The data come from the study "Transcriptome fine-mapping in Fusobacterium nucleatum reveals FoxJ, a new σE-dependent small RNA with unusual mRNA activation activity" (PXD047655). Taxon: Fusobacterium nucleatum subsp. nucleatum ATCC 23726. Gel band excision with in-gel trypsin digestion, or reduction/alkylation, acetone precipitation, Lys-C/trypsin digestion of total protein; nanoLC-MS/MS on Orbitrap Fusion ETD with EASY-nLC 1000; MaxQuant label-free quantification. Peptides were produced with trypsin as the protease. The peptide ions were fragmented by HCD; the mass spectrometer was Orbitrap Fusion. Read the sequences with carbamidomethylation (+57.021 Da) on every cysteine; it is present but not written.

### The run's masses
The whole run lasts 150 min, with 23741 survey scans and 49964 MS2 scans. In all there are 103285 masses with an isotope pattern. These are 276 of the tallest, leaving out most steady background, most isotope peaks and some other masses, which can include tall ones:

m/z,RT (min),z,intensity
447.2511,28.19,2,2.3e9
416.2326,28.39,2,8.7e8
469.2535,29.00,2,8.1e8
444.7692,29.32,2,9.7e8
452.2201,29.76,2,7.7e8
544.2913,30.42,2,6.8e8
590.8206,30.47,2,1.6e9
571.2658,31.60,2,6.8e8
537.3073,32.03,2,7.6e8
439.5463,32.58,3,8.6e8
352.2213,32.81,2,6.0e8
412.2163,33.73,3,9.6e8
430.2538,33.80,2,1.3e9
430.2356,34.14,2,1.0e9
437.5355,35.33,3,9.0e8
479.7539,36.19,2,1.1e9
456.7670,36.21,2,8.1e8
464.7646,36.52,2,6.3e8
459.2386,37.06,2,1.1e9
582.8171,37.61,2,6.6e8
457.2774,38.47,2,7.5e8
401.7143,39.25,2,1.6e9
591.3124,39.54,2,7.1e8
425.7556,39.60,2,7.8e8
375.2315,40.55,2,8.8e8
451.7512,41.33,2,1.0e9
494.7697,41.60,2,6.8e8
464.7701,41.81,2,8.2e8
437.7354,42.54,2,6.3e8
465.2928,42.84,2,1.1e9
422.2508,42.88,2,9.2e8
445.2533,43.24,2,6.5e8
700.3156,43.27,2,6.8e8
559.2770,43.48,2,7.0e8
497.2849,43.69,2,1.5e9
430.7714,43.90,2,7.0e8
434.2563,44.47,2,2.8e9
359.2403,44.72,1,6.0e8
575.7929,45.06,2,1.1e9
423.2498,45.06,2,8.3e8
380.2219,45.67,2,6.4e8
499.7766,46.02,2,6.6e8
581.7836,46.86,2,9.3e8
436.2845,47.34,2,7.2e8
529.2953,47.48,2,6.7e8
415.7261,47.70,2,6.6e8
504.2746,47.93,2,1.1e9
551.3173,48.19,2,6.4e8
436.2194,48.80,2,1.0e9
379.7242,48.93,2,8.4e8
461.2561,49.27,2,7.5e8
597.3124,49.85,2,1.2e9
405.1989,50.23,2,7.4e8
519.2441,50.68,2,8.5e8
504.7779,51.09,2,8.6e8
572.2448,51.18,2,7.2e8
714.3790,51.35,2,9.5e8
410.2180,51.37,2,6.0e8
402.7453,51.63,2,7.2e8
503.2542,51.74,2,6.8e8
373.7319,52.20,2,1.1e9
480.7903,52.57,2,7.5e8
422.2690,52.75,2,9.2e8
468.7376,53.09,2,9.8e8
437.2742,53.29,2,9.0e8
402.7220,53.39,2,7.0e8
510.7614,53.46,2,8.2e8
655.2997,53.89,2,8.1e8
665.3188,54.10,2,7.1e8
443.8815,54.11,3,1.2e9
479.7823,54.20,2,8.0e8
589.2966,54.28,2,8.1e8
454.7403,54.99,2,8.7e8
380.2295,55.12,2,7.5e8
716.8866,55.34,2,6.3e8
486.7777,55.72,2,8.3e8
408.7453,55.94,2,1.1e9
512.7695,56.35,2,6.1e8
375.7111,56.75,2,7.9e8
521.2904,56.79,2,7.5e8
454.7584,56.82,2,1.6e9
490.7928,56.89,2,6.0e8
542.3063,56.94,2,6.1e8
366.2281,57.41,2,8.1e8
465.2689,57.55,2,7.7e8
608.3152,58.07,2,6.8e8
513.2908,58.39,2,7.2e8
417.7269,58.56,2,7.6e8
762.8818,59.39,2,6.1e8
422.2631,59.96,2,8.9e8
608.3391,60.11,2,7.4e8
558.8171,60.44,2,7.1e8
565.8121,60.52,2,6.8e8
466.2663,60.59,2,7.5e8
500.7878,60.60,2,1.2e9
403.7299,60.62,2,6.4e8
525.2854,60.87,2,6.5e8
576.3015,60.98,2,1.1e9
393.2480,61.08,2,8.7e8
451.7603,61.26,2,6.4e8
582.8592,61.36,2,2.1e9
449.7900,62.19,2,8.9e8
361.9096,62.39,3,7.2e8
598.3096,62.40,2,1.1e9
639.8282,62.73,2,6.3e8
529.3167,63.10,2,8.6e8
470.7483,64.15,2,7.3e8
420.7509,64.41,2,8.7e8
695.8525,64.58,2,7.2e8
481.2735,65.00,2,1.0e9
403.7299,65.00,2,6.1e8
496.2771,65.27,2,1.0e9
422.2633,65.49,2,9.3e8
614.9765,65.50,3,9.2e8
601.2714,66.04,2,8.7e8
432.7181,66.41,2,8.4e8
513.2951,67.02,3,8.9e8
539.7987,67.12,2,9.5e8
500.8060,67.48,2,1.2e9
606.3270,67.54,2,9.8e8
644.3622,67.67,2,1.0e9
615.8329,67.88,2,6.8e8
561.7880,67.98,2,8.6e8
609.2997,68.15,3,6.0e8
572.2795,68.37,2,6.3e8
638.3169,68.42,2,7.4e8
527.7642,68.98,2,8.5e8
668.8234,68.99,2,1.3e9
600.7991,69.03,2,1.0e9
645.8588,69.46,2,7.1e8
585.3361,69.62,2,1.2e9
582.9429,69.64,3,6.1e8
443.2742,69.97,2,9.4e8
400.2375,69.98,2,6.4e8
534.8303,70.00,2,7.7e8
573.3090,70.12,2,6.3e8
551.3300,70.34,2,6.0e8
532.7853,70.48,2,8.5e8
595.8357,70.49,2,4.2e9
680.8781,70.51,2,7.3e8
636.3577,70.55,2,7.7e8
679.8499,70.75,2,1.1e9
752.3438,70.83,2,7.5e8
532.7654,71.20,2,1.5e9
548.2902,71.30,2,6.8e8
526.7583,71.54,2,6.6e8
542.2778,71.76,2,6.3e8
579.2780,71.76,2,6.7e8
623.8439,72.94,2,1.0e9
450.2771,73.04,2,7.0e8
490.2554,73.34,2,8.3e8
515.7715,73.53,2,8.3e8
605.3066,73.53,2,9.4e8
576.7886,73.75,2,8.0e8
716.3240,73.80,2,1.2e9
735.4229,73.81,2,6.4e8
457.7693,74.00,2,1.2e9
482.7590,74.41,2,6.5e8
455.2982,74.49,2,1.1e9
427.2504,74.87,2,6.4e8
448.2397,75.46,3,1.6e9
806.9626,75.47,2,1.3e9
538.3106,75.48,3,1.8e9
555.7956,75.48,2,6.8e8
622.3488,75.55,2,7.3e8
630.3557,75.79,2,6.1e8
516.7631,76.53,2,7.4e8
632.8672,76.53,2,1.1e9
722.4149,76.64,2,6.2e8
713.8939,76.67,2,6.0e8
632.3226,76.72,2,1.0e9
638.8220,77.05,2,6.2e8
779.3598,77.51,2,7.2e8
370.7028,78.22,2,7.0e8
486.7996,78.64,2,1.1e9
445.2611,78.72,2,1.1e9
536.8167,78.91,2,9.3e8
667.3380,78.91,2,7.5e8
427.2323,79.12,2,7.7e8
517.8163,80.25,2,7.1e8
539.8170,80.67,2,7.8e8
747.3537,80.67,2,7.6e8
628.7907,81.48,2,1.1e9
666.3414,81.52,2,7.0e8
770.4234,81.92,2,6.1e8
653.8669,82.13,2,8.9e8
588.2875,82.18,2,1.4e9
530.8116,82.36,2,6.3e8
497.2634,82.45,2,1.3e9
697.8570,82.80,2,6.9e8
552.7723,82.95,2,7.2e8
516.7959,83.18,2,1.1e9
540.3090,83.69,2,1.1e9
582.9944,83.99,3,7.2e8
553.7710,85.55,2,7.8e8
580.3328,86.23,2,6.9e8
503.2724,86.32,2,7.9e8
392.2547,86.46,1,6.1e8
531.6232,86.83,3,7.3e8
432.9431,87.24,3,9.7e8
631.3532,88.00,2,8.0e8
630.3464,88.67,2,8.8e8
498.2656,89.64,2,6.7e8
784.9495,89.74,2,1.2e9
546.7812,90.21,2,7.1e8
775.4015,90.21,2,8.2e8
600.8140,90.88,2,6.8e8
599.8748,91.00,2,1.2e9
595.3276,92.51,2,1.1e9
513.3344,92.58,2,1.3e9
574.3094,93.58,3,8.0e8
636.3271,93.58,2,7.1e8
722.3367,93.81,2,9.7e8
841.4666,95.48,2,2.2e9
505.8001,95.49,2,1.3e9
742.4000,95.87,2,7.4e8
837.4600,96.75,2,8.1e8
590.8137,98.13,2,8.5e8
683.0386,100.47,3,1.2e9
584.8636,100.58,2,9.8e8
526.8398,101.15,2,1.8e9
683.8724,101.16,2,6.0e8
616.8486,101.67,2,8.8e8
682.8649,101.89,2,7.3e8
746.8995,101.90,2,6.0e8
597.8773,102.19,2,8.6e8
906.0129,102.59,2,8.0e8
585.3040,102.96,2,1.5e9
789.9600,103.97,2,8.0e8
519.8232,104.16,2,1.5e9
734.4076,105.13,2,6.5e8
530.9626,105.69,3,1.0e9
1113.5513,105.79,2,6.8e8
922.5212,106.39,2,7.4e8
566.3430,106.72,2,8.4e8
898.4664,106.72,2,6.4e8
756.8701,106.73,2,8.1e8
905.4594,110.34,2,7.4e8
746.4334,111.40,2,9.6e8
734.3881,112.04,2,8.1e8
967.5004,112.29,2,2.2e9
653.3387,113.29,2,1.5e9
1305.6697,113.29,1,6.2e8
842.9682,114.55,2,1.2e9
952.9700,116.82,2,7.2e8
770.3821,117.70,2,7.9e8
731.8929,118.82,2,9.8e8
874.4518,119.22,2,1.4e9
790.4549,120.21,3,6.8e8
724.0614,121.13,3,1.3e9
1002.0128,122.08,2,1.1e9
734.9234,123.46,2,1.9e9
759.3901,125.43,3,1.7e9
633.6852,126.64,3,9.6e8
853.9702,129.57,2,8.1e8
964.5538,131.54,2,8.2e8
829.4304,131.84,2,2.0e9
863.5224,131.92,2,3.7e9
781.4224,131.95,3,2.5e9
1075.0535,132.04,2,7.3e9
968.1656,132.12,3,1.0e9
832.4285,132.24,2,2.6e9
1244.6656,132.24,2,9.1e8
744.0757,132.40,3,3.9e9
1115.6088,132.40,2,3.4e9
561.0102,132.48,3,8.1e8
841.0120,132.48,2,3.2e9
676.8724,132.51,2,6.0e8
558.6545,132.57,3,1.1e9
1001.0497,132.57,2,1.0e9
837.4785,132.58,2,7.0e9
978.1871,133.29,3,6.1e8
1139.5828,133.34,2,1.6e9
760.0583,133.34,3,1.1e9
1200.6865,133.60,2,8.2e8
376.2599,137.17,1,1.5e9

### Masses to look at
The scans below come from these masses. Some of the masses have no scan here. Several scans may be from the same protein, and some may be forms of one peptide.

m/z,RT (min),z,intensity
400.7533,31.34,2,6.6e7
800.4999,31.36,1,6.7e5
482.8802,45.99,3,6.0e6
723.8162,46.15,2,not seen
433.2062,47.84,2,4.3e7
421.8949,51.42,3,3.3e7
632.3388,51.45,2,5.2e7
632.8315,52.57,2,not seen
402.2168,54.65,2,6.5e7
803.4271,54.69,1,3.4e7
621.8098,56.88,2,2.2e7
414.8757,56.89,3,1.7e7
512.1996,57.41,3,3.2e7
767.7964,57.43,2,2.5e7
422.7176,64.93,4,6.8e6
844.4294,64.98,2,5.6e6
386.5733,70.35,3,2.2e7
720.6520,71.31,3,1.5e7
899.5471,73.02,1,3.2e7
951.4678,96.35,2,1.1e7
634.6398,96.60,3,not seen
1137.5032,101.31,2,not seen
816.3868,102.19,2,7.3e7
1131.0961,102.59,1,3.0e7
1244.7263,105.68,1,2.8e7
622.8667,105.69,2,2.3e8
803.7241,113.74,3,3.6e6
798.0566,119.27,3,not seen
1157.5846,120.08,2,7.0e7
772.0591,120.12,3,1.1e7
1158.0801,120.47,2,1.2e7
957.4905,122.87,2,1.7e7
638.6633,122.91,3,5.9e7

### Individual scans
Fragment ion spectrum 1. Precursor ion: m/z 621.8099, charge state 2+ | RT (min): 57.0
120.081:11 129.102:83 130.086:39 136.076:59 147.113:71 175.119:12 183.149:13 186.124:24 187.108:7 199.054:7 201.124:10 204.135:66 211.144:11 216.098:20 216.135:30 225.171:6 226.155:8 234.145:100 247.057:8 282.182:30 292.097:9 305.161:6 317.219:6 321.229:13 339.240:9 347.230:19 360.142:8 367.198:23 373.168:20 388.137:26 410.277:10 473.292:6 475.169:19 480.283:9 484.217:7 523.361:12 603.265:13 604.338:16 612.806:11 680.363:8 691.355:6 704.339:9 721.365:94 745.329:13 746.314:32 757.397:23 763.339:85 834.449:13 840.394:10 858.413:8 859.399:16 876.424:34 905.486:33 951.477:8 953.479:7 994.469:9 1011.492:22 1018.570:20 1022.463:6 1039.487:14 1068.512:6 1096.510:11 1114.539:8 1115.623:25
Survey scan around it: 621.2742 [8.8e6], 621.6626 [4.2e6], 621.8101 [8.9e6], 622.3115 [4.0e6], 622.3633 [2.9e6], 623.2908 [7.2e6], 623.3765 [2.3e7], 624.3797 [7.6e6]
Assigned peaks: immonium F 120.081, y1-H2O 129.102, y1-NH3 130.086, immonium Y 136.076, y1 147.113, y2-H2O 186.124, y2-NH3 187.108, y2 204.135, b2 216.098, y3 367.198, b6-H2O++ 373.168, y4 480.283, b4-NH3 484.217, precursor-H2O++ 612.806, b6-H2O 745.329, b6-NH3 746.314, b6 763.339, b7-H2O 858.413, b7-NH3 859.399, b7 876.424, a8 1011.492, b8-NH3 1022.463, b8 1039.487, a9 1068.512, b9 1096.510
Sequences that fit:
1. QSERFDLYGK, very high
Another precursor seems to contribute: KPIAIPGTYQR [z=2] - y1 175.119, b2 226.155, b3 339.240, b4 410.277, b5 523.361, y6 721.365, y7 834.449, y8 905.486, y9 1018.570, y10 1115.623

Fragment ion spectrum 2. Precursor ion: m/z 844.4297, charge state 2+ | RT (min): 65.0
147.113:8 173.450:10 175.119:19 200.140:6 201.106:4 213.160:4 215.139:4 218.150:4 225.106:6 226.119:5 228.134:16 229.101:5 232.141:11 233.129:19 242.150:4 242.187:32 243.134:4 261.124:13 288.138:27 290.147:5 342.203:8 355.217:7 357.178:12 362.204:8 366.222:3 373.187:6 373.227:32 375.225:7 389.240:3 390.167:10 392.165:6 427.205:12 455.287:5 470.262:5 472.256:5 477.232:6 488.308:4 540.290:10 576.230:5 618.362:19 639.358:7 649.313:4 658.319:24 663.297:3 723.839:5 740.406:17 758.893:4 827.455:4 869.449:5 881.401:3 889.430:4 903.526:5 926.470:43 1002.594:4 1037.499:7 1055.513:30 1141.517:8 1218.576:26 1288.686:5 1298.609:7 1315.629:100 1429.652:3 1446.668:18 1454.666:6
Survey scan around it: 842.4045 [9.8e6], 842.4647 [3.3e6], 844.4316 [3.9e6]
Assigned peaks: y1 175.119, internal-MP-CO 201.106, internal-VI 213.160, internal-MP 229.101, internal-PY-CO 233.129, b2 242.187, internal-PY 261.124, y2 290.147, b3-H2O 355.217, b3 373.227, internal-PYE 390.167, internal-MPY 392.165, y3 427.205, y4 540.290, internal-PYEGE 576.230, y5 639.358, y11-H2O++ 649.313, y11++ 658.319, y12++ 723.839, y6 740.406, y7 869.449, y8 926.470, y9-H2O 1037.499, y9 1055.513, y10 1218.576, y11-NH3 1298.609, y11 1315.629, y12-NH3 1429.652, y12 1446.668
Sequences that fit:
1. LKMPYEGETVIHDR, very high

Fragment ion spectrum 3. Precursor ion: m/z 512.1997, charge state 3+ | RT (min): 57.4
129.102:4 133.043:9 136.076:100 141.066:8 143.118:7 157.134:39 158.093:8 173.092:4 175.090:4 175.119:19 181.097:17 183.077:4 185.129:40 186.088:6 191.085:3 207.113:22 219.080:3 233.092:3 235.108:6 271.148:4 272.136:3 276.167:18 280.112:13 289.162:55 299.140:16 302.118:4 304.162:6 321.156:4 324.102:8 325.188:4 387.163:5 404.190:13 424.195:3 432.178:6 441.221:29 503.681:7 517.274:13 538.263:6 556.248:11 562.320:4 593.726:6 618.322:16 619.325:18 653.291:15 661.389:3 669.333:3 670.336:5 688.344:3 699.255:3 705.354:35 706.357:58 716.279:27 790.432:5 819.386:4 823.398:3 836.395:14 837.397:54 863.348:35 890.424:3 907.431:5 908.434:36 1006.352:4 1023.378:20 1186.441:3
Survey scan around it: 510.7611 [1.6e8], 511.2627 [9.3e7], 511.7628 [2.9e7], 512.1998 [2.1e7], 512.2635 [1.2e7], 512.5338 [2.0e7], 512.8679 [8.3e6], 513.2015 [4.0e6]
Assigned peaks: immonium C(cam) 133.043, immonium Y 136.076, a3 158.093, y1 175.119, b3 186.088, y2 304.162, y3-NH3 424.195, y6++ 432.178, y3 441.221, y7-NH3++ 503.681, y4 556.248, y8++ 593.726, y5-NH3 699.255, y5 716.279, y6 863.348, y7-NH3 1006.352, y7 1023.378, y8 1186.441
Sequences that fit:
1. GGAYYCFCDHER, very high
Another precursor seems to contribute: IAMSTLDGGR [z=2] - b2 185.129, y3 289.162, y4 404.190, y5 517.274, y6 618.322, y7 705.354, y8 836.395, y9 907.431

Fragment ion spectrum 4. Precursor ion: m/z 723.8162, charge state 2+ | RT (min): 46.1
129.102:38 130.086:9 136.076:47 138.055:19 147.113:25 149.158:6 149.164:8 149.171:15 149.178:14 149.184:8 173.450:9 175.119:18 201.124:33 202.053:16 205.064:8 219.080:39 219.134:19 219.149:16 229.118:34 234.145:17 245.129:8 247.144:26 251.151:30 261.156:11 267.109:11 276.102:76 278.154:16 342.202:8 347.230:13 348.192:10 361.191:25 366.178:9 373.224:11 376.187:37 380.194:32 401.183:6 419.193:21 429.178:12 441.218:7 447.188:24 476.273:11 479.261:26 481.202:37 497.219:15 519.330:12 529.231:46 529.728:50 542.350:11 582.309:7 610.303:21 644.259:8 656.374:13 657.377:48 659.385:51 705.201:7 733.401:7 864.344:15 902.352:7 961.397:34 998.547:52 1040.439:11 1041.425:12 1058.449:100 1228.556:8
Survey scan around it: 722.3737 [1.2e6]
Assigned peaks: immonium Y 136.076, y1 175.119, b2 219.080, b3 276.102, y8++ 481.202, y4 529.231, y9++ 529.728, y5 644.259, y7 864.344, y8 961.397, y9-H2O 1040.439, y9-NH3 1041.425, y9 1058.449, y11 1228.556
Sequences that fit:
1. AM[Oxidation]GLPPGYDGHCR, very high

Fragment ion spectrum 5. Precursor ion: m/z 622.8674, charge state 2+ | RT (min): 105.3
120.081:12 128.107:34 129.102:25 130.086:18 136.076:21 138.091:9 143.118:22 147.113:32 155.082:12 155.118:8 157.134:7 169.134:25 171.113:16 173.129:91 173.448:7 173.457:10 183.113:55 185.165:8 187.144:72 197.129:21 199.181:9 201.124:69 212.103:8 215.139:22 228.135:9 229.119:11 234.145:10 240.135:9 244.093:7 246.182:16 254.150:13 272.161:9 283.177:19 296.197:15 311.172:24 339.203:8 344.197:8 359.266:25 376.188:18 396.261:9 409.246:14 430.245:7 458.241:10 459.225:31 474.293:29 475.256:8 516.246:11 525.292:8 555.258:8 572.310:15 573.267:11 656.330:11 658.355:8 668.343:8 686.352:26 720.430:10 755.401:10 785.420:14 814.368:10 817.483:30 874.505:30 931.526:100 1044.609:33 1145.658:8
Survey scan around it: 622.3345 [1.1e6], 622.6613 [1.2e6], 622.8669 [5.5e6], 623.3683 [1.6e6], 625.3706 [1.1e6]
Assigned peaks: immonium F 120.081, y1-H2O 129.102, y1-NH3 130.086, internal-LG-CO 143.118, y1 147.113, internal-GP 155.082, internal-PV-CO 169.134, internal-LG 171.113, a2 173.129, b2-H2O 183.113, internal-TL-CO 187.144, internal-PV 197.129, b2 201.124, internal-GGP 212.103, internal-TL 215.139, internal-LGG 228.135, internal-DL 229.119, y2 246.182, internal-GPV 254.150, internal-TLG 272.161, b3-H2O 296.197, internal-GGPV 311.172, internal-PVF 344.197, y3 359.266, internal-FDL 376.188, y7++ 409.246, internal-PVFD 459.225, y4 474.293, internal-VFDL 475.256, internal-PVFDL 572.310, y6 720.430, y7 817.483, y8 874.505, y9 931.526, y10 1044.609, y11 1145.658
Sequences that fit:
1. VTLGGPVFDLVK, very high

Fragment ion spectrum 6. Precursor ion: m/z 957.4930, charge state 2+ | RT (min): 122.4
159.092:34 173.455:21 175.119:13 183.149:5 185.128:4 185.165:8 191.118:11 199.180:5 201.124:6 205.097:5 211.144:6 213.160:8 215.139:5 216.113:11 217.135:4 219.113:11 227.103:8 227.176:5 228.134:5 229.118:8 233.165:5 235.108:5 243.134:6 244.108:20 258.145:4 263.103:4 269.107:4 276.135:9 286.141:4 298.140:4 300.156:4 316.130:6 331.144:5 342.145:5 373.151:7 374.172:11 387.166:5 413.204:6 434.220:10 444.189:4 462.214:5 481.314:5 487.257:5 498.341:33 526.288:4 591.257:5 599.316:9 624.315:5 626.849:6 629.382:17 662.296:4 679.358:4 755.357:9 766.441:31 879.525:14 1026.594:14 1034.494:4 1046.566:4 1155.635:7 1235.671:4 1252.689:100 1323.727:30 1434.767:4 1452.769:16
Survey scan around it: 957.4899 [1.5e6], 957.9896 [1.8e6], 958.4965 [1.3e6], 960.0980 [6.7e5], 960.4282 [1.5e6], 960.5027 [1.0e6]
Assigned peaks: immonium W 159.092, y1 175.119, internal-PL-CO 183.149, a2 191.118, internal-LL-CO 199.180, internal-FG 205.097, internal-PL 211.144, internal-GW-CO 216.113, b2 219.113, internal-PE 227.103, internal-LL 227.176, internal-GW 244.108, internal-HM 269.107, b3 276.135, internal-EAP 298.140, internal-WE 316.130, internal-GWE 373.151, internal-PEF 374.172, internal-WEA 387.166, a4 434.220, internal-GWEA 444.189, b4 462.214, y4-NH3 481.314, internal-PEFI 487.257, y4 498.341, b5 591.257, internal-PEFIH 624.315, y10++ 626.849, y5 629.382, b6 662.296, internal-PEFIHM 755.357, y6 766.441, y7 879.525, y8 1026.594, y9 1155.635, y10-NH3 1235.671, y10 1252.689, y11 1323.727, y12-H2O 1434.767, y12 1452.769
Sequences that fit:
1. AFGWEAPEFIHMPLLR, very high

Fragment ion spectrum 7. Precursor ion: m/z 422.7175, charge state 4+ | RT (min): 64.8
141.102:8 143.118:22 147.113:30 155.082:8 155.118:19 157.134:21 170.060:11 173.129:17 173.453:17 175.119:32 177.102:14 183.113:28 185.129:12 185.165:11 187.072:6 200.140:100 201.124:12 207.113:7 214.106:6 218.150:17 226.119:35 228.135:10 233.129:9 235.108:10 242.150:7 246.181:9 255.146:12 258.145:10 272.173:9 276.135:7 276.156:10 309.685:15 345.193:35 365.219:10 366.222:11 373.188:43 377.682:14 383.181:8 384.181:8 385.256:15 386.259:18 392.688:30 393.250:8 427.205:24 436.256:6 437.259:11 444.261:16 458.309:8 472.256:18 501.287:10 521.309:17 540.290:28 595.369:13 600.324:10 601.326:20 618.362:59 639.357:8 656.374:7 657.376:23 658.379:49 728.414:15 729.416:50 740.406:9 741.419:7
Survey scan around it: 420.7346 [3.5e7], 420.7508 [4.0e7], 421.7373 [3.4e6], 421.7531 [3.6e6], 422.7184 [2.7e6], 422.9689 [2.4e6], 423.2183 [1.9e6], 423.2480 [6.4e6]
Same neutral mass as scan 2, at another charge and at about the same time. Shared peaks include scan 2's y1, y3, y4, y5 and y6.
Assigned peaks: y1 175.119, y3++ 214.106, b6-NH3++ 373.188, y3 427.205, y4 540.290, y5 639.357, y6 740.406
Sequences that fit:
1. LKMPYEGETVIHDR, high

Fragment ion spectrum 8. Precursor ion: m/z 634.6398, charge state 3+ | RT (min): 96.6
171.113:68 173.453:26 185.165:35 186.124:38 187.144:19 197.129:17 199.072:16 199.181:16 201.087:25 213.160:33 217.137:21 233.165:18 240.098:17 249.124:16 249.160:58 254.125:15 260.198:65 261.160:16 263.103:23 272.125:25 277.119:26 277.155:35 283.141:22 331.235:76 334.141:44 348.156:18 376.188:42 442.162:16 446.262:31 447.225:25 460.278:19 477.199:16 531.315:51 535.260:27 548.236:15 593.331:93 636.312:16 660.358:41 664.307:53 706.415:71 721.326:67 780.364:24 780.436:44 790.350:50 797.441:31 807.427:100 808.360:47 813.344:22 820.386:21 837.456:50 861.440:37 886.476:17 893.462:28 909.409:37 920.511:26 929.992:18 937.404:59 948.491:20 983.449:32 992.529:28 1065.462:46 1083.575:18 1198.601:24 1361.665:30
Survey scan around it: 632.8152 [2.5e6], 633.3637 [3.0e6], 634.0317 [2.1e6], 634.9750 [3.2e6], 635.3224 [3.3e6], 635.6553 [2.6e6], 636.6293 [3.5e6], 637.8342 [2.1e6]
Assigned peaks: b2-NH3 254.125, y2 260.198, y3 331.235, internal-FDA 334.141, internal-IFD 376.188, y4 446.262, internal-IFDA 447.225, b4 535.260, y5 593.331, a5 636.312, b5 664.307, y6 706.415, b6 721.326, a7 780.364, b7-H2O 790.350, b7 808.360, b14-NH3++ 813.344, y7 837.456, a8 909.409, b8 937.404, y8-NH3 948.491, b9 1065.462
Sequences that fit:
1. NRYTEGSEQMIFDALK, very high

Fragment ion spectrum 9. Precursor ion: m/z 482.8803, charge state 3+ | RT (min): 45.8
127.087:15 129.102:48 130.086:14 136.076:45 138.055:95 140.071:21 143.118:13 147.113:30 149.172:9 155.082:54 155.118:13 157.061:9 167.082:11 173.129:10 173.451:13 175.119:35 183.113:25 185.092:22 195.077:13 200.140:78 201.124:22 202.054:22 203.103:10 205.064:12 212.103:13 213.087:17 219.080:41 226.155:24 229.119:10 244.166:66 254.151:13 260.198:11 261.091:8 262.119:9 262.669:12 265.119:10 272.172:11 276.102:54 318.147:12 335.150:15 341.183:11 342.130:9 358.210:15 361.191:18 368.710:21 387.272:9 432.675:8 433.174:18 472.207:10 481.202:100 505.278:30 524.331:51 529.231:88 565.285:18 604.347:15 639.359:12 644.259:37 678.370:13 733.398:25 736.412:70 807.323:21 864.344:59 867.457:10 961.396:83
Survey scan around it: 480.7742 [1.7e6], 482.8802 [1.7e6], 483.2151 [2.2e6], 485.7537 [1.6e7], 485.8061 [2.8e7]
The same neutral mass as scan 4, in a different charge state and at about the same time. Recurring here: that scan's b2, b3, y1, y4, y5, y7, y8 and y8++.
Assigned peaks: immonium Y 136.076, b2-CH4SO 155.082, y1 175.119, b3-CH4SO 212.103, b2 219.080, y4++ 265.119, b3 276.102, internal-M[Oxidation]GL 318.147, y2 335.150, y7++ 432.675, internal-PGYD 433.174, y3 472.207, y8++ 481.202, y4 529.231, b6-H2O 565.285, y5 644.259, y6 807.323, y7 864.344, y8 961.396
Sequences that fit:
1. AM[Oxidation]GLPPGYDGHCR, very high
Another precursor seems to contribute: NIPDHVIR [z=2] - y3 387.272, y4 524.331, y5 639.359, y6 736.412

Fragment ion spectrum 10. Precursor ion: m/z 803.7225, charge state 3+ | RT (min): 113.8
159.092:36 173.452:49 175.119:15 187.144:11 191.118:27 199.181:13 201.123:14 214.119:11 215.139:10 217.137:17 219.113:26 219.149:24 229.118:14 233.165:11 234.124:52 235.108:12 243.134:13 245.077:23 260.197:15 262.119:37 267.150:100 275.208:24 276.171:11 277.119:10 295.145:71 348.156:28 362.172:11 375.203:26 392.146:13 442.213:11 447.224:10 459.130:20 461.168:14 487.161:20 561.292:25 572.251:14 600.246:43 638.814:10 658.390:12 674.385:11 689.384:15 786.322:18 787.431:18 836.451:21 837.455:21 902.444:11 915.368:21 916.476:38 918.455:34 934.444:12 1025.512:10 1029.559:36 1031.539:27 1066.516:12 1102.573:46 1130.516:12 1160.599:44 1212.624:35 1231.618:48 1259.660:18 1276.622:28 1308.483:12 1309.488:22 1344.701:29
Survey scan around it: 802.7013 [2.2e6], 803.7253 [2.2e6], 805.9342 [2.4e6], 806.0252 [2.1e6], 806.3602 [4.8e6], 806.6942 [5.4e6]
Assigned peaks: a2 267.150, y2 275.208, b2 295.145, b3 442.213, y10++ 638.814, y15-CH4SO++ 902.444, y15++ 934.444, y10-CH4SO 1212.624, y10 1276.622
Sequences that fit:
1. FFFVDEFSLPELREDM[Oxidation]DKK as its M+1 isotope, moderate

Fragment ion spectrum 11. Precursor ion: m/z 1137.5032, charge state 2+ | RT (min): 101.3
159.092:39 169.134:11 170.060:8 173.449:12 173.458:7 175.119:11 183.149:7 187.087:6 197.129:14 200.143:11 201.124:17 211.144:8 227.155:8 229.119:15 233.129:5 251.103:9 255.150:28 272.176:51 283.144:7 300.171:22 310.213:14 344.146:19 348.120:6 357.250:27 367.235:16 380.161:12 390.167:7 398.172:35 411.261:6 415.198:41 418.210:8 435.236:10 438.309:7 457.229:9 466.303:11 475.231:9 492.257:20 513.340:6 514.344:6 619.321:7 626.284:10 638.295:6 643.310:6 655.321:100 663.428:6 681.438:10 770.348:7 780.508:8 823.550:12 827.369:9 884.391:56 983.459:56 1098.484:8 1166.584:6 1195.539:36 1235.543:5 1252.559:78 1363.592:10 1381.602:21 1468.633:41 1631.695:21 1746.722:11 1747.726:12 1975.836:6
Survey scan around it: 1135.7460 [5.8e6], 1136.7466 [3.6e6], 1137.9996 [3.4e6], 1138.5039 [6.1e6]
Assigned peaks: immonium W 159.092, y1 175.119, internal-LD-CO 201.124, internal-LD 229.119, internal-YS 251.103, a2 272.176, b2 300.171, internal-DLD 344.146, b3 415.198, y3-NH3 418.210, y3 435.236, internal-LDLD 457.229, y4-NH3 475.231, y4 492.257, y5-NH3 638.295, b5 643.310, y5 655.321, y6 770.348, y7 827.369, y8 884.391, y9 983.459, y10 1098.484, y11 1195.539, y12-NH3 1235.543, y12 1252.559, y13-H2O 1363.592, y13 1381.602, y14 1468.633, y15 1631.695, y16 1746.722, y16 isotope 1747.726
Sequences that fit:
1. WLDLDYSEGPDVGGDYGPYR, very high

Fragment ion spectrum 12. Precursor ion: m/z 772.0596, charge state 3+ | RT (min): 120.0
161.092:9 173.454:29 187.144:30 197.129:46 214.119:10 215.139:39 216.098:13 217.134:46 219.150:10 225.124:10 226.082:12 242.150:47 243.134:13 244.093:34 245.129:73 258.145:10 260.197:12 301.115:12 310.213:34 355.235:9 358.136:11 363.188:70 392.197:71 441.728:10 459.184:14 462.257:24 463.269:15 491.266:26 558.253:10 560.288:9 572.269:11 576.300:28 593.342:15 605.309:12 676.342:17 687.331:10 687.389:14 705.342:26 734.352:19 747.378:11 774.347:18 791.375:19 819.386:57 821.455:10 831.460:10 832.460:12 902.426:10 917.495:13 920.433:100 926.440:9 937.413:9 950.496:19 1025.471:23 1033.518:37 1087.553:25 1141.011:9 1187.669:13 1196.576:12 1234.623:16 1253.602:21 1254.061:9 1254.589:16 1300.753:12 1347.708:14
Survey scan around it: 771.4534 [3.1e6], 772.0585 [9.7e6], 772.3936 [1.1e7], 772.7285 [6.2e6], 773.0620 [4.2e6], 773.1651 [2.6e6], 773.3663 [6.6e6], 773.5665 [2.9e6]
Assigned peaks: a2 187.144, b2-H2O 197.129, b2 215.139, y2-H2O 258.145, internal-NEG 301.115, b3-H2O 310.213, internal-NEN 358.136, y3 363.188, internal-PFF 392.197, internal-TNEN 459.184, y4 462.257, internal-PFFV 491.266, y5 576.300, internal-PFFVN 605.309, y6-H2O 687.331, y6 705.342, internal-PFFVNE 734.352, y7 819.386, y8-H2O 902.426, y8 920.433, y9 1033.518, y10 1196.576, y11 1253.602
Sequences that fit:
1. LTIPFFVNEGYLTNENVSEK, very high

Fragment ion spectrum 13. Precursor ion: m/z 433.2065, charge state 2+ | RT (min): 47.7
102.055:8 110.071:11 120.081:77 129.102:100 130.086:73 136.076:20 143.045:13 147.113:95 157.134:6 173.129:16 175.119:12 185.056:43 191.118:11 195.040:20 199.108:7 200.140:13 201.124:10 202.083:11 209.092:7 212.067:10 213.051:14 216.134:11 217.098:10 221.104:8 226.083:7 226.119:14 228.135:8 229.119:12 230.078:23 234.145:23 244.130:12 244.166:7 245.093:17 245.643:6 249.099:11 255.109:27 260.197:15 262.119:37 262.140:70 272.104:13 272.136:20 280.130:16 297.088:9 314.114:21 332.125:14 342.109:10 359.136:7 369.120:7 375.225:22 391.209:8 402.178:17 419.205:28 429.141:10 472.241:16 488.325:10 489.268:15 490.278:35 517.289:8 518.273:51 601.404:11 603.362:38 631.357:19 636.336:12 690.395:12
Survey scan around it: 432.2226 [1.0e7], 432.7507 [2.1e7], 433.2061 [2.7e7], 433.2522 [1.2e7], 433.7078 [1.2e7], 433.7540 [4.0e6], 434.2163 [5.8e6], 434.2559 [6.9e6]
Assigned peaks: immonium F 120.081, y1-H2O 129.102, y1-NH3 130.086, y1 147.113, a2 202.083, b2-H2O 212.067, b2-NH3 213.051, b2 230.078, y2-H2O 244.130, y2 262.140, b3-H2O 359.136, y3 375.225, y4-NH3 472.241, y4 489.268, y5 636.336
Sequences that fit:
1. DNFNIDK, very high

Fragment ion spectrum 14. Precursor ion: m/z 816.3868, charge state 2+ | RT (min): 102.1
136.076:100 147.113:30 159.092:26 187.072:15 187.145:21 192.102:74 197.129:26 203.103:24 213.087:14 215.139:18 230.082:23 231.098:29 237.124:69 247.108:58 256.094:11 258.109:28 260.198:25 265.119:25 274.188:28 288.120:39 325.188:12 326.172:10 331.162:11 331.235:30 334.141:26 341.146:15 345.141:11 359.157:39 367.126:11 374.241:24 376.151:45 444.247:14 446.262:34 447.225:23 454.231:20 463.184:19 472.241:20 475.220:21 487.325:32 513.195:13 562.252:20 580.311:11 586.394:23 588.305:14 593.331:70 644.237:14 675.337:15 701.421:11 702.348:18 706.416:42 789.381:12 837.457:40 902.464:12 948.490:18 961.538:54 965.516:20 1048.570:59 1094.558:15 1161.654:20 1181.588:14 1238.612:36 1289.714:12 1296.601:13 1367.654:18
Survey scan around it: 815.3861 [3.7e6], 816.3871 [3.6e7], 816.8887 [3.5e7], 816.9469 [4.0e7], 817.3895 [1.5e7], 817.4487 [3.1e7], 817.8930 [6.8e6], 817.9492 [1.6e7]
Compared with scan 8, the neutral mass is about 270.14 Da lighter. Recurring here: that scan's y2, y3, y4, y5, y6 and y7. Shifted by that mass: scan 8's b4 to 265.119 (b2 here).
Assigned peaks: immonium Y 136.076, y1 147.113, internal-EG 187.072, internal-TE-CO 203.103, internal-TE-H2O 213.087, internal-TE 231.098, a2 237.124, b2-H2O 247.108, internal-EQ 258.109, y2 260.198, b2 265.119, internal-TEG 288.120, y3 331.235, internal-FDA 334.141, internal-SEQ 345.141, b3-H2O 376.151, y4 446.262, internal-IFDA 447.225, y5 593.331, y6 706.416, y7 837.457, y8-NH3 948.490, y8 965.516, y9 1094.558, y10 1181.588, y11 1238.612, y12 1367.654
Sequences that fit:
1. YTEGSEQMIFDALK, very high
Another precursor seems to contribute: ITEGAISPYDVLNIK [z=2] - b2 215.139, y3 374.241, b5 472.241, y4 487.325, y5 586.394, y6 701.421, y8 961.538, y9 1048.570, y10 1161.654, y12 1289.714

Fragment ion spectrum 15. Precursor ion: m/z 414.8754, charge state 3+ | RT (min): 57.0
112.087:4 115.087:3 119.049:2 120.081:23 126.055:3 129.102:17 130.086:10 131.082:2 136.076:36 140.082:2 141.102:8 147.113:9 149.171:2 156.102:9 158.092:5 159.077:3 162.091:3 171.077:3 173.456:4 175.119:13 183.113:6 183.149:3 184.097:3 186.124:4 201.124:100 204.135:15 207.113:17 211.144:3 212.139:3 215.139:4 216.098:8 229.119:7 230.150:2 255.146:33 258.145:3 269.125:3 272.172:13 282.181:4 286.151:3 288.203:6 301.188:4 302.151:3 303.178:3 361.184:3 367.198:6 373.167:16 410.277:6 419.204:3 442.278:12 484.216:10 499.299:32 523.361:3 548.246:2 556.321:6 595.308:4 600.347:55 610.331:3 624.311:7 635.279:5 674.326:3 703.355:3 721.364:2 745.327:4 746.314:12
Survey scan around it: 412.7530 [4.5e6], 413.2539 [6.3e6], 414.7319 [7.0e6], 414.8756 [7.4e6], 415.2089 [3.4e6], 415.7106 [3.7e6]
Same neutral mass as scan 1, in a different charge state and at about the same time. Recurring here: scan 1's b2, y1, y2 and y3.
Assigned peaks: immonium R-NH3 112.087, immonium F 120.081, y1-H2O 129.102, y1-NH3 130.086, immonium Y 136.076, y1 147.113, y2-H2O 186.124, y2 204.135, b2 216.098, y3 367.198, b6-H2O++ 373.167, internal-RFD 419.204, b4-NH3 484.216, internal-ERFD 548.246, y5 595.308, b6-H2O 745.327, b6-NH3 746.314
Sequences that fit:
1. QSERFDLYGK, very high

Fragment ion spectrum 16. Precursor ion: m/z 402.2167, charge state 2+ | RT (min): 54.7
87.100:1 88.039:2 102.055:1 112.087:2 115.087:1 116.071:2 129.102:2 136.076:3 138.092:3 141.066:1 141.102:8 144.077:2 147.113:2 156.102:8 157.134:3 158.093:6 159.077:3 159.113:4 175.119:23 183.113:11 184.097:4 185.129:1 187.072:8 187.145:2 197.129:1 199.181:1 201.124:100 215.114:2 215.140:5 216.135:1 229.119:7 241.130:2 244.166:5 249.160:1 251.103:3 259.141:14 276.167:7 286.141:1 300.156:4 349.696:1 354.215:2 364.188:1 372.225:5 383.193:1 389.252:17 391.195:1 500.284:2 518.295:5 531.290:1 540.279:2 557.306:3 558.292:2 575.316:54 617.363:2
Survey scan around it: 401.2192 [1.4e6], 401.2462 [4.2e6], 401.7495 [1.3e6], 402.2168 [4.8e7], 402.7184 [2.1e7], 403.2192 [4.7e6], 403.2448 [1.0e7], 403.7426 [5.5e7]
Assigned peaks: a1 88.039, immonium E 102.055, immonium R-NH3 112.087, y1-NH3 158.093, internal-GE-CO 159.077, y1 175.119, internal-GE 187.072, internal-LT-CO 187.145, internal-LT-H2O 197.129, a2 201.124, internal-LT 215.140, b2 229.119, y2-NH3 259.141, y2 276.167, b3 286.141, internal-LGE 300.156, y3-NH3 372.225, y3 389.252, y4-H2O 500.284, y4 518.295, y5-H2O 557.306, y5-NH3 558.292, y5 575.316
Sequences that fit:
1. DLGELTR, very high

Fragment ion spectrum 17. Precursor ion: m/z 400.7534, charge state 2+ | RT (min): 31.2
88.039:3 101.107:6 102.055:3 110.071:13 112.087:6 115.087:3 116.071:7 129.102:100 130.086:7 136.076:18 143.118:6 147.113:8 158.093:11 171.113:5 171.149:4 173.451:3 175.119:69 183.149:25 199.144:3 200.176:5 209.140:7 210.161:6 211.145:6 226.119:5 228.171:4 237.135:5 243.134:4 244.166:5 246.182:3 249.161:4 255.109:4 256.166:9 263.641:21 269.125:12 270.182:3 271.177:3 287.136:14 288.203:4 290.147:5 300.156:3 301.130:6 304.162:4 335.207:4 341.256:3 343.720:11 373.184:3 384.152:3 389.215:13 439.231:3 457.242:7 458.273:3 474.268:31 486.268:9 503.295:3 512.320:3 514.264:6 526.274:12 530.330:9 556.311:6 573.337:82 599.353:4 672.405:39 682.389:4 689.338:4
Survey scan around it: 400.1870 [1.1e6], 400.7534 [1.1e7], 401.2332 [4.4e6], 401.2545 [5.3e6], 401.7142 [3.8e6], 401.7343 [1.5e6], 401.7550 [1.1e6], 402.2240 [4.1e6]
Assigned peaks: a1 101.107, immonium E 102.055, immonium R-NH3 112.087, internal-GI-CO 143.118, y1-NH3 158.093, internal-GI 171.113, internal-VV-CO 171.149, y1 175.119, internal-VV 199.144, a2 200.176, b2-H2O 210.161, b2-NH3 211.145, b2 228.171, internal-IE 243.134, internal-VVG 256.166, internal-VGI 270.182, y2-NH3 287.136, internal-GIE 300.156, y2 304.162, y4-NH3 457.242, y4 474.268, y5-NH3 556.311, y5 573.337, y6 672.405
Sequences that fit:
1. KVVGIER, very high

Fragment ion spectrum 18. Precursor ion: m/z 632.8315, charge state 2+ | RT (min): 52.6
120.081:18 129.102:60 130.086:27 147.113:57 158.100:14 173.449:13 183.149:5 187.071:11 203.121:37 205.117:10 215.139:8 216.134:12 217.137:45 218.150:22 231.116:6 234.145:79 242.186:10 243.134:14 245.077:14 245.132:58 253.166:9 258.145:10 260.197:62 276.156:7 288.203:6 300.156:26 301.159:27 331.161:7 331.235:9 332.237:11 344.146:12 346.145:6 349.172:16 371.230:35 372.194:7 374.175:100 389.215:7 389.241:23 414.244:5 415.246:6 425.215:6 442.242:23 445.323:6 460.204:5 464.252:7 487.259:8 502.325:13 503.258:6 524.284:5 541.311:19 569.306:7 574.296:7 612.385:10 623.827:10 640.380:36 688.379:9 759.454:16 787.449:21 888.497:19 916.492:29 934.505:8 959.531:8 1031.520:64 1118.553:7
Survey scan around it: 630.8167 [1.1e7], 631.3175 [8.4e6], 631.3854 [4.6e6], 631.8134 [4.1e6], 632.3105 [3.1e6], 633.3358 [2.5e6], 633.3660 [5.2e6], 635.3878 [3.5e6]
Assigned peaks: immonium F 120.081, y1-H2O 129.102, y1-NH3 130.086, y1 147.113, y2-H2O 216.134, y2 234.145, b2-NH3 253.166, y3-H2O 331.161, y3 349.172, a4 414.244, b4-NH3 425.215, b4 442.242, y4-H2O 460.204, b5-NH3 524.284, b5 541.311, a6 612.385, precursor-H2O++ 623.827, b6 640.380, a7 759.454, b7 787.449, a8 888.497, b8 916.492, b9 1031.520, b10 1118.553
Sequences that fit:
1. LRGDVVFEN[Deamidated]SK, very high

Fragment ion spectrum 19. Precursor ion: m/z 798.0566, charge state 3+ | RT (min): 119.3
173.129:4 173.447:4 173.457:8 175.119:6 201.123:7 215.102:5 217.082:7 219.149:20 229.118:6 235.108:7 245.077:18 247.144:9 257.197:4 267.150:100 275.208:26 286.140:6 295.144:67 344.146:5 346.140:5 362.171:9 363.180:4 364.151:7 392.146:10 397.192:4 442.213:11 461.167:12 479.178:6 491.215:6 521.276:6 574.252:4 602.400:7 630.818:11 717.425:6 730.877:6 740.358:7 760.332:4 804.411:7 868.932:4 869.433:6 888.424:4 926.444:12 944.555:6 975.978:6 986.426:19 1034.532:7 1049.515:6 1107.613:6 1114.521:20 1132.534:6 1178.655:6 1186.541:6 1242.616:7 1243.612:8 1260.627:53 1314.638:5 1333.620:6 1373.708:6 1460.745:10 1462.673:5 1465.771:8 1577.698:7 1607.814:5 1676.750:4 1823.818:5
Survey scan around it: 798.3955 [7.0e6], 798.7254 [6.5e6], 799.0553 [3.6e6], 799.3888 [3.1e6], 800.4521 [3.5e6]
Assigned peaks: internal-SL-CO 173.129, internal-SL 201.123, internal-VD 215.102, internal-DE-CO 217.082, internal-FV-CO 219.149, internal-FS 235.108, internal-DE 245.077, internal-FV 247.144, y2-H2O 257.197, a2 267.150, y2 275.208, b2 295.144, internal-VDE 344.146, internal-EFS-H2O 346.140, internal-FVD 362.171, internal-EFS 364.151, internal-DEF 392.146, b3 442.213, internal-DEFS 479.178, internal-FVDE 491.215, y4 521.276, y10++ 630.818, y12++ 730.877, internal-PELRED 740.358, y13++ 804.411, y14++ 868.932, y14++ isotope 869.433, y15++ 926.444, y16++ 975.978, y8 1034.532, y17++ 1049.515, b9-H2O 1114.521, b9 1132.534, y10-H2O 1242.616, y10-H2O isotope 1243.612, y10 1260.627, y11 1373.708, y12 1460.745, y13 1607.814
Sequences that fit:
1. FFFVDEFSLPELREDMDKK, very high
Another precursor seems to contribute: IDGYTDFIGTEAYNLDLSVKR [z=3] - y1 175.119, b2 229.118, b3 286.140, y5 602.400, y6 717.425, y8 944.555, y9 1107.613, y10 1178.655, y13 1465.771

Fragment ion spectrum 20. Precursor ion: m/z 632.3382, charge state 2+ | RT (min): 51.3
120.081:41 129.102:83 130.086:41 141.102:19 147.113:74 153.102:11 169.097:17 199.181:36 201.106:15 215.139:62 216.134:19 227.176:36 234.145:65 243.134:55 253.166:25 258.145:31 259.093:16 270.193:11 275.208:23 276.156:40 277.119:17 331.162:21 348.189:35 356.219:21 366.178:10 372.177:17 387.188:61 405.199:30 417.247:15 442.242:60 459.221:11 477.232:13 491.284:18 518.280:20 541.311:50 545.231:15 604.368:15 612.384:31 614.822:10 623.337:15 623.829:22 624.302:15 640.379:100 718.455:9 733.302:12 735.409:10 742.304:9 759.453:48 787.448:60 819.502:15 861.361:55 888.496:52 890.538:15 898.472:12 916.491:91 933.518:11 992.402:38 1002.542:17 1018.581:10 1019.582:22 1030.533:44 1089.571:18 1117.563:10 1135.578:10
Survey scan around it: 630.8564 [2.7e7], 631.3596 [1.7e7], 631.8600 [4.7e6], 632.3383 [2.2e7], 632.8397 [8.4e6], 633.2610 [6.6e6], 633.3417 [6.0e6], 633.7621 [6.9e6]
Compared with scan 18, this peptide measures about 0.99 Da lighter. Recurring here: that scan's b4, b5, b6, b7, b8, y1 and y2. Shifted by that mass: that scan's b9 to 1030.533, b10 to 1117.563, y3 to 348.189.
Assigned peaks: immonium F 120.081, y1-H2O 129.102, y1-NH3 130.086, y1 147.113, y2-H2O 216.134, y2 234.145, b2-NH3 253.166, b2 270.193, internal-FE 277.119, y3-NH3 331.162, y3 348.189, b4 442.242, y4-H2O 459.221, y4 477.232, b5 541.311, a6 612.384, precursor-H2O++ 623.337, precursor-NH3++ 623.829, y5 624.302, b6 640.379, a7 759.453, b7 787.448, a8 888.496, b8-H2O 898.472, b8 916.491, a9 1002.542, b9 1030.533, a10 1089.571, b10 1117.563
Sequences that fit:
1. LRGDVVFENSK, very high
Another precursor seems to contribute: LEEATIITDKK [z=2] - b2 243.134, y2 275.208, b3 372.177, y4 491.284, y5 604.368, y9 1018.581

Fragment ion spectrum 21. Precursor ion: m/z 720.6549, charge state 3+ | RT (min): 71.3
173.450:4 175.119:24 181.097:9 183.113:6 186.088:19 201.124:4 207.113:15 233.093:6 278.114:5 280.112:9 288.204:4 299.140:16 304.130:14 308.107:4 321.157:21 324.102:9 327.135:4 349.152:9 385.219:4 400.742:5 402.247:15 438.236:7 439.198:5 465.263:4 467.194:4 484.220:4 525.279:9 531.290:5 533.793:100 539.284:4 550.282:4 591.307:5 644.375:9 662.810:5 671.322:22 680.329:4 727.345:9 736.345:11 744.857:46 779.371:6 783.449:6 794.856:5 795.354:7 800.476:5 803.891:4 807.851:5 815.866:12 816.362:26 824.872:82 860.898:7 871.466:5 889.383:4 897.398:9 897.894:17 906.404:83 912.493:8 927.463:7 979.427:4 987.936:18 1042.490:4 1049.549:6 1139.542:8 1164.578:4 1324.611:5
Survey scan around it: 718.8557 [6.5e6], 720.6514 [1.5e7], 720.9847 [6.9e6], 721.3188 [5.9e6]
Compared with scan 3, this peptide measures about 625.37 Da heavier. Recurring here: scan 3's b3 and y1. Moved by the same mass, divided by the ion's charge: scan 3's y6++ to 744.857 (y11++ here), y8++ to 906.404 (y13++ here).
Assigned peaks: y1 175.119, b3 186.088, internal-CF-CO 280.112, y2 288.204, internal-YY-CO 299.140, internal-CF 308.107, a4 321.157, internal-YC 324.102, internal-YY 327.135, b4 349.152, y3-NH3 385.219, y6++ 400.742, y3 402.247, y7++ 465.263, y8-NH3++ 525.279, y4 531.290, y8++ 533.793, y9++ 591.307, y5 644.375, y10-NH3++ 662.810, y10++ 671.322, y11-NH3++ 736.345, y11++ 744.857, y6-NH3 783.449, y6 800.476, y12-H2O++ 815.866, y12-NH3++ 816.362, y12++ 824.872, y13-H2O++ 897.398, y13-NH3++ 897.894, y13++ 906.404, y7-NH3 912.493, y14-NH3++ 979.427, y14++ 987.936, y8-NH3 1049.549, y9-NH3 1164.578, y10-NH3 1324.611
Sequences that fit:
1. GGAYYCFCDHERLENLR, very high

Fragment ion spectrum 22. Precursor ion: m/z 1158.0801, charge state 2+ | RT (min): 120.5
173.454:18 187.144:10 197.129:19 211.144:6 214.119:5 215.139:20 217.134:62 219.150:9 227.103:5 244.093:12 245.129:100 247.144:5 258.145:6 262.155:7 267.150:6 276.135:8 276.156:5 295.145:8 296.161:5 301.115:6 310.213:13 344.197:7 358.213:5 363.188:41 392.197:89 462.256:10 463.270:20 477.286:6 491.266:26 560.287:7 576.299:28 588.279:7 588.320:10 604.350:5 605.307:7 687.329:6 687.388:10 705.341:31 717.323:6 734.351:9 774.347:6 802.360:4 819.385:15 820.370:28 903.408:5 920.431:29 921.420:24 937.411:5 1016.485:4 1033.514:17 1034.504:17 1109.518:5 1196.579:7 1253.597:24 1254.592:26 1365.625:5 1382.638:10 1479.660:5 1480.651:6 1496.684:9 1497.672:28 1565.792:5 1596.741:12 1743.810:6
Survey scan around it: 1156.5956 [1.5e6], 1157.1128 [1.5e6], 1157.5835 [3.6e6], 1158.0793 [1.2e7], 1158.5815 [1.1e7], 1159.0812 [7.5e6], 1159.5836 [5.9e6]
Relative to scan 12, the neutral mass is about 0.99 Da heavier. Recurring here: that scan's y4, y5, y6, y7, y8, y9, y10 and y11.
Assigned peaks: a2 187.144, b2-H2O 197.129, b2 215.139, y2-H2O 258.145, y2 276.156, b3-H2O 310.213, internal-IPF 358.213, y3 363.188, internal-PFF 392.197, y4 462.256, internal-PFFV 491.266, y5 576.299, y6-H2O 687.329, y6 705.341, y7-NH3 802.360, y7 819.385, y8-NH3 903.408, y8 920.431, y9-NH3 1016.485, y9 1033.514, y10 1196.579, y11 1253.597, y11 isotope 1254.592, y12-NH3 1365.625, y12 1382.638, y13-H2O 1479.660, y13-NH3 1480.651, y13 1497.672, y14 1596.741, y15 1743.810
Sequences that fit:
1. LTIPFFVN[Deamidated]EGYLTNENVSEK, high

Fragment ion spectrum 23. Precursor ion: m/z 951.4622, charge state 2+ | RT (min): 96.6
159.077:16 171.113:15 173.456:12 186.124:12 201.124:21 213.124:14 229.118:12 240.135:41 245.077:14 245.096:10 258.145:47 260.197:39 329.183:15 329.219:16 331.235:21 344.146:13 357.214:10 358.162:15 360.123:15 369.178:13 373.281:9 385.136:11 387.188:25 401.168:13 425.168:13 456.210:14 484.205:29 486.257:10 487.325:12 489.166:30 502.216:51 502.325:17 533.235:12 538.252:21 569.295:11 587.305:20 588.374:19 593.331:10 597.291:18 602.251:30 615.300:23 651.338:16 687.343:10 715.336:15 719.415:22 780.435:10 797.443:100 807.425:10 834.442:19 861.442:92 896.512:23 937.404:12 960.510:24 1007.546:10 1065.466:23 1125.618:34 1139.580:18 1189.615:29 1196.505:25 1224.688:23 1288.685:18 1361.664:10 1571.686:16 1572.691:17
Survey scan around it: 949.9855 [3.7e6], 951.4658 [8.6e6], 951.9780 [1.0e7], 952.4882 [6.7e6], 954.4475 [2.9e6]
Same neutral mass as scan 8, in a different charge state and at about the same time. The peaks in common include that scan's b8, b9, y2, y3 and y5.
Assigned peaks: y2 260.197, y3 331.235, b9++ 533.235, y5 593.331, b8 937.404, b9 1065.466, b10 1196.505, b13 1571.686, b13 isotope 1572.691
Sequences that fit:
1. NRYTEGSEQMIFDALK, high
Another precursor seems to contribute: TGVEDIVTQVPM[Oxidation]DELIK [z=2] - b2 159.077, b3 258.145, y3 373.281, b4 387.188, b5 502.216, y4 502.325, b6 615.300, y7 861.442, y8 960.510, y10 1189.615, y11 1288.685

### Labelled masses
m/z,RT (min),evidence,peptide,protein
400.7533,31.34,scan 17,KVVGIER,gltX
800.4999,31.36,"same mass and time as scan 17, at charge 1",KVVGIER,gltX
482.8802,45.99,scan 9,AM[Oxidation]GLPPGYDGHCR,gltX
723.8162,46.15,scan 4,AM[Oxidation]GLPPGYDGHCR,gltX
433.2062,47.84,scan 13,DNFNIDK,gltX
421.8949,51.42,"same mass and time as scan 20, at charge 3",LRGDVVFENSK,gltX
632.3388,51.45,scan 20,LRGDVVFENSK,gltX
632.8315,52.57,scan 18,LRGDVVFEN[Deamidated]SK,gltX
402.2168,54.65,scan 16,DLGELTR,gltX
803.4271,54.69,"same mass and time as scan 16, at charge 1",DLGELTR,gltX
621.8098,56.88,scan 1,QSERFDLYGK,gltX
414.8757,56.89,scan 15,QSERFDLYGK,gltX
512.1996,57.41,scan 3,GGAYYCFCDHER,gltX
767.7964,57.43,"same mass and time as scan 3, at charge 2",GGAYYCFCDHER,gltX
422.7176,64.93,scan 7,LKMPYEGETVIHDR,gltX
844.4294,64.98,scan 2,LKMPYEGETVIHDR,gltX
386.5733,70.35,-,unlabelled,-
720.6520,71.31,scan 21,GGAYYCFCDHERLENLR,gltX
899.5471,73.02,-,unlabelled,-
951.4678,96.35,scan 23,NRYTEGSEQMIFDALK,gltX
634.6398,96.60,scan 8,NRYTEGSEQMIFDALK,gltX
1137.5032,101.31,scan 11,WLDLDYSEGPDVGGDYGPYR,gltX
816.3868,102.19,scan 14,YTEGSEQMIFDALK,gltX
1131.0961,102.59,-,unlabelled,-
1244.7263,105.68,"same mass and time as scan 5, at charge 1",VTLGGPVFDLVK,gltX
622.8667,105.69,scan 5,VTLGGPVFDLVK,gltX
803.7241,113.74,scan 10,FFFVDEFSLPELREDM[Oxidation]DKK as its M+1 isotope (uncertain),"gltX, if the peptide is right"
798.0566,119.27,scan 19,FFFVDEFSLPELREDMDKK,gltX
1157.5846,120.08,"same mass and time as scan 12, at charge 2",LTIPFFVNEGYLTNENVSEK,gltX
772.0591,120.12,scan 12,LTIPFFVNEGYLTNENVSEK,gltX
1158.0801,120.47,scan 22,LTIPFFVN[Deamidated]EGYLTNENVSEK,gltX
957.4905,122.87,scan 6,AFGWEAPEFIHMPLLR,gltX
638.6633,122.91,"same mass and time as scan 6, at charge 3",AFGWEAPEFIHMPLLR,gltX

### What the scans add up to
- Scans 1, 2, 3, 4, 5, 6, 7, 8, 9, 11, 12, 13, 14, 15, 16, 17, 18, 19, 20, 21, 22 and 23: 16 peptides of Glutamate--tRNA ligase (gltX, Q8RDZ8). These scans cover residues 53-98, 107-123, 128-140, 161-185, 235-250, 304-322, 335-361, 368-374 and 389-407 of its 510 residues. Scan 10 may belong here too.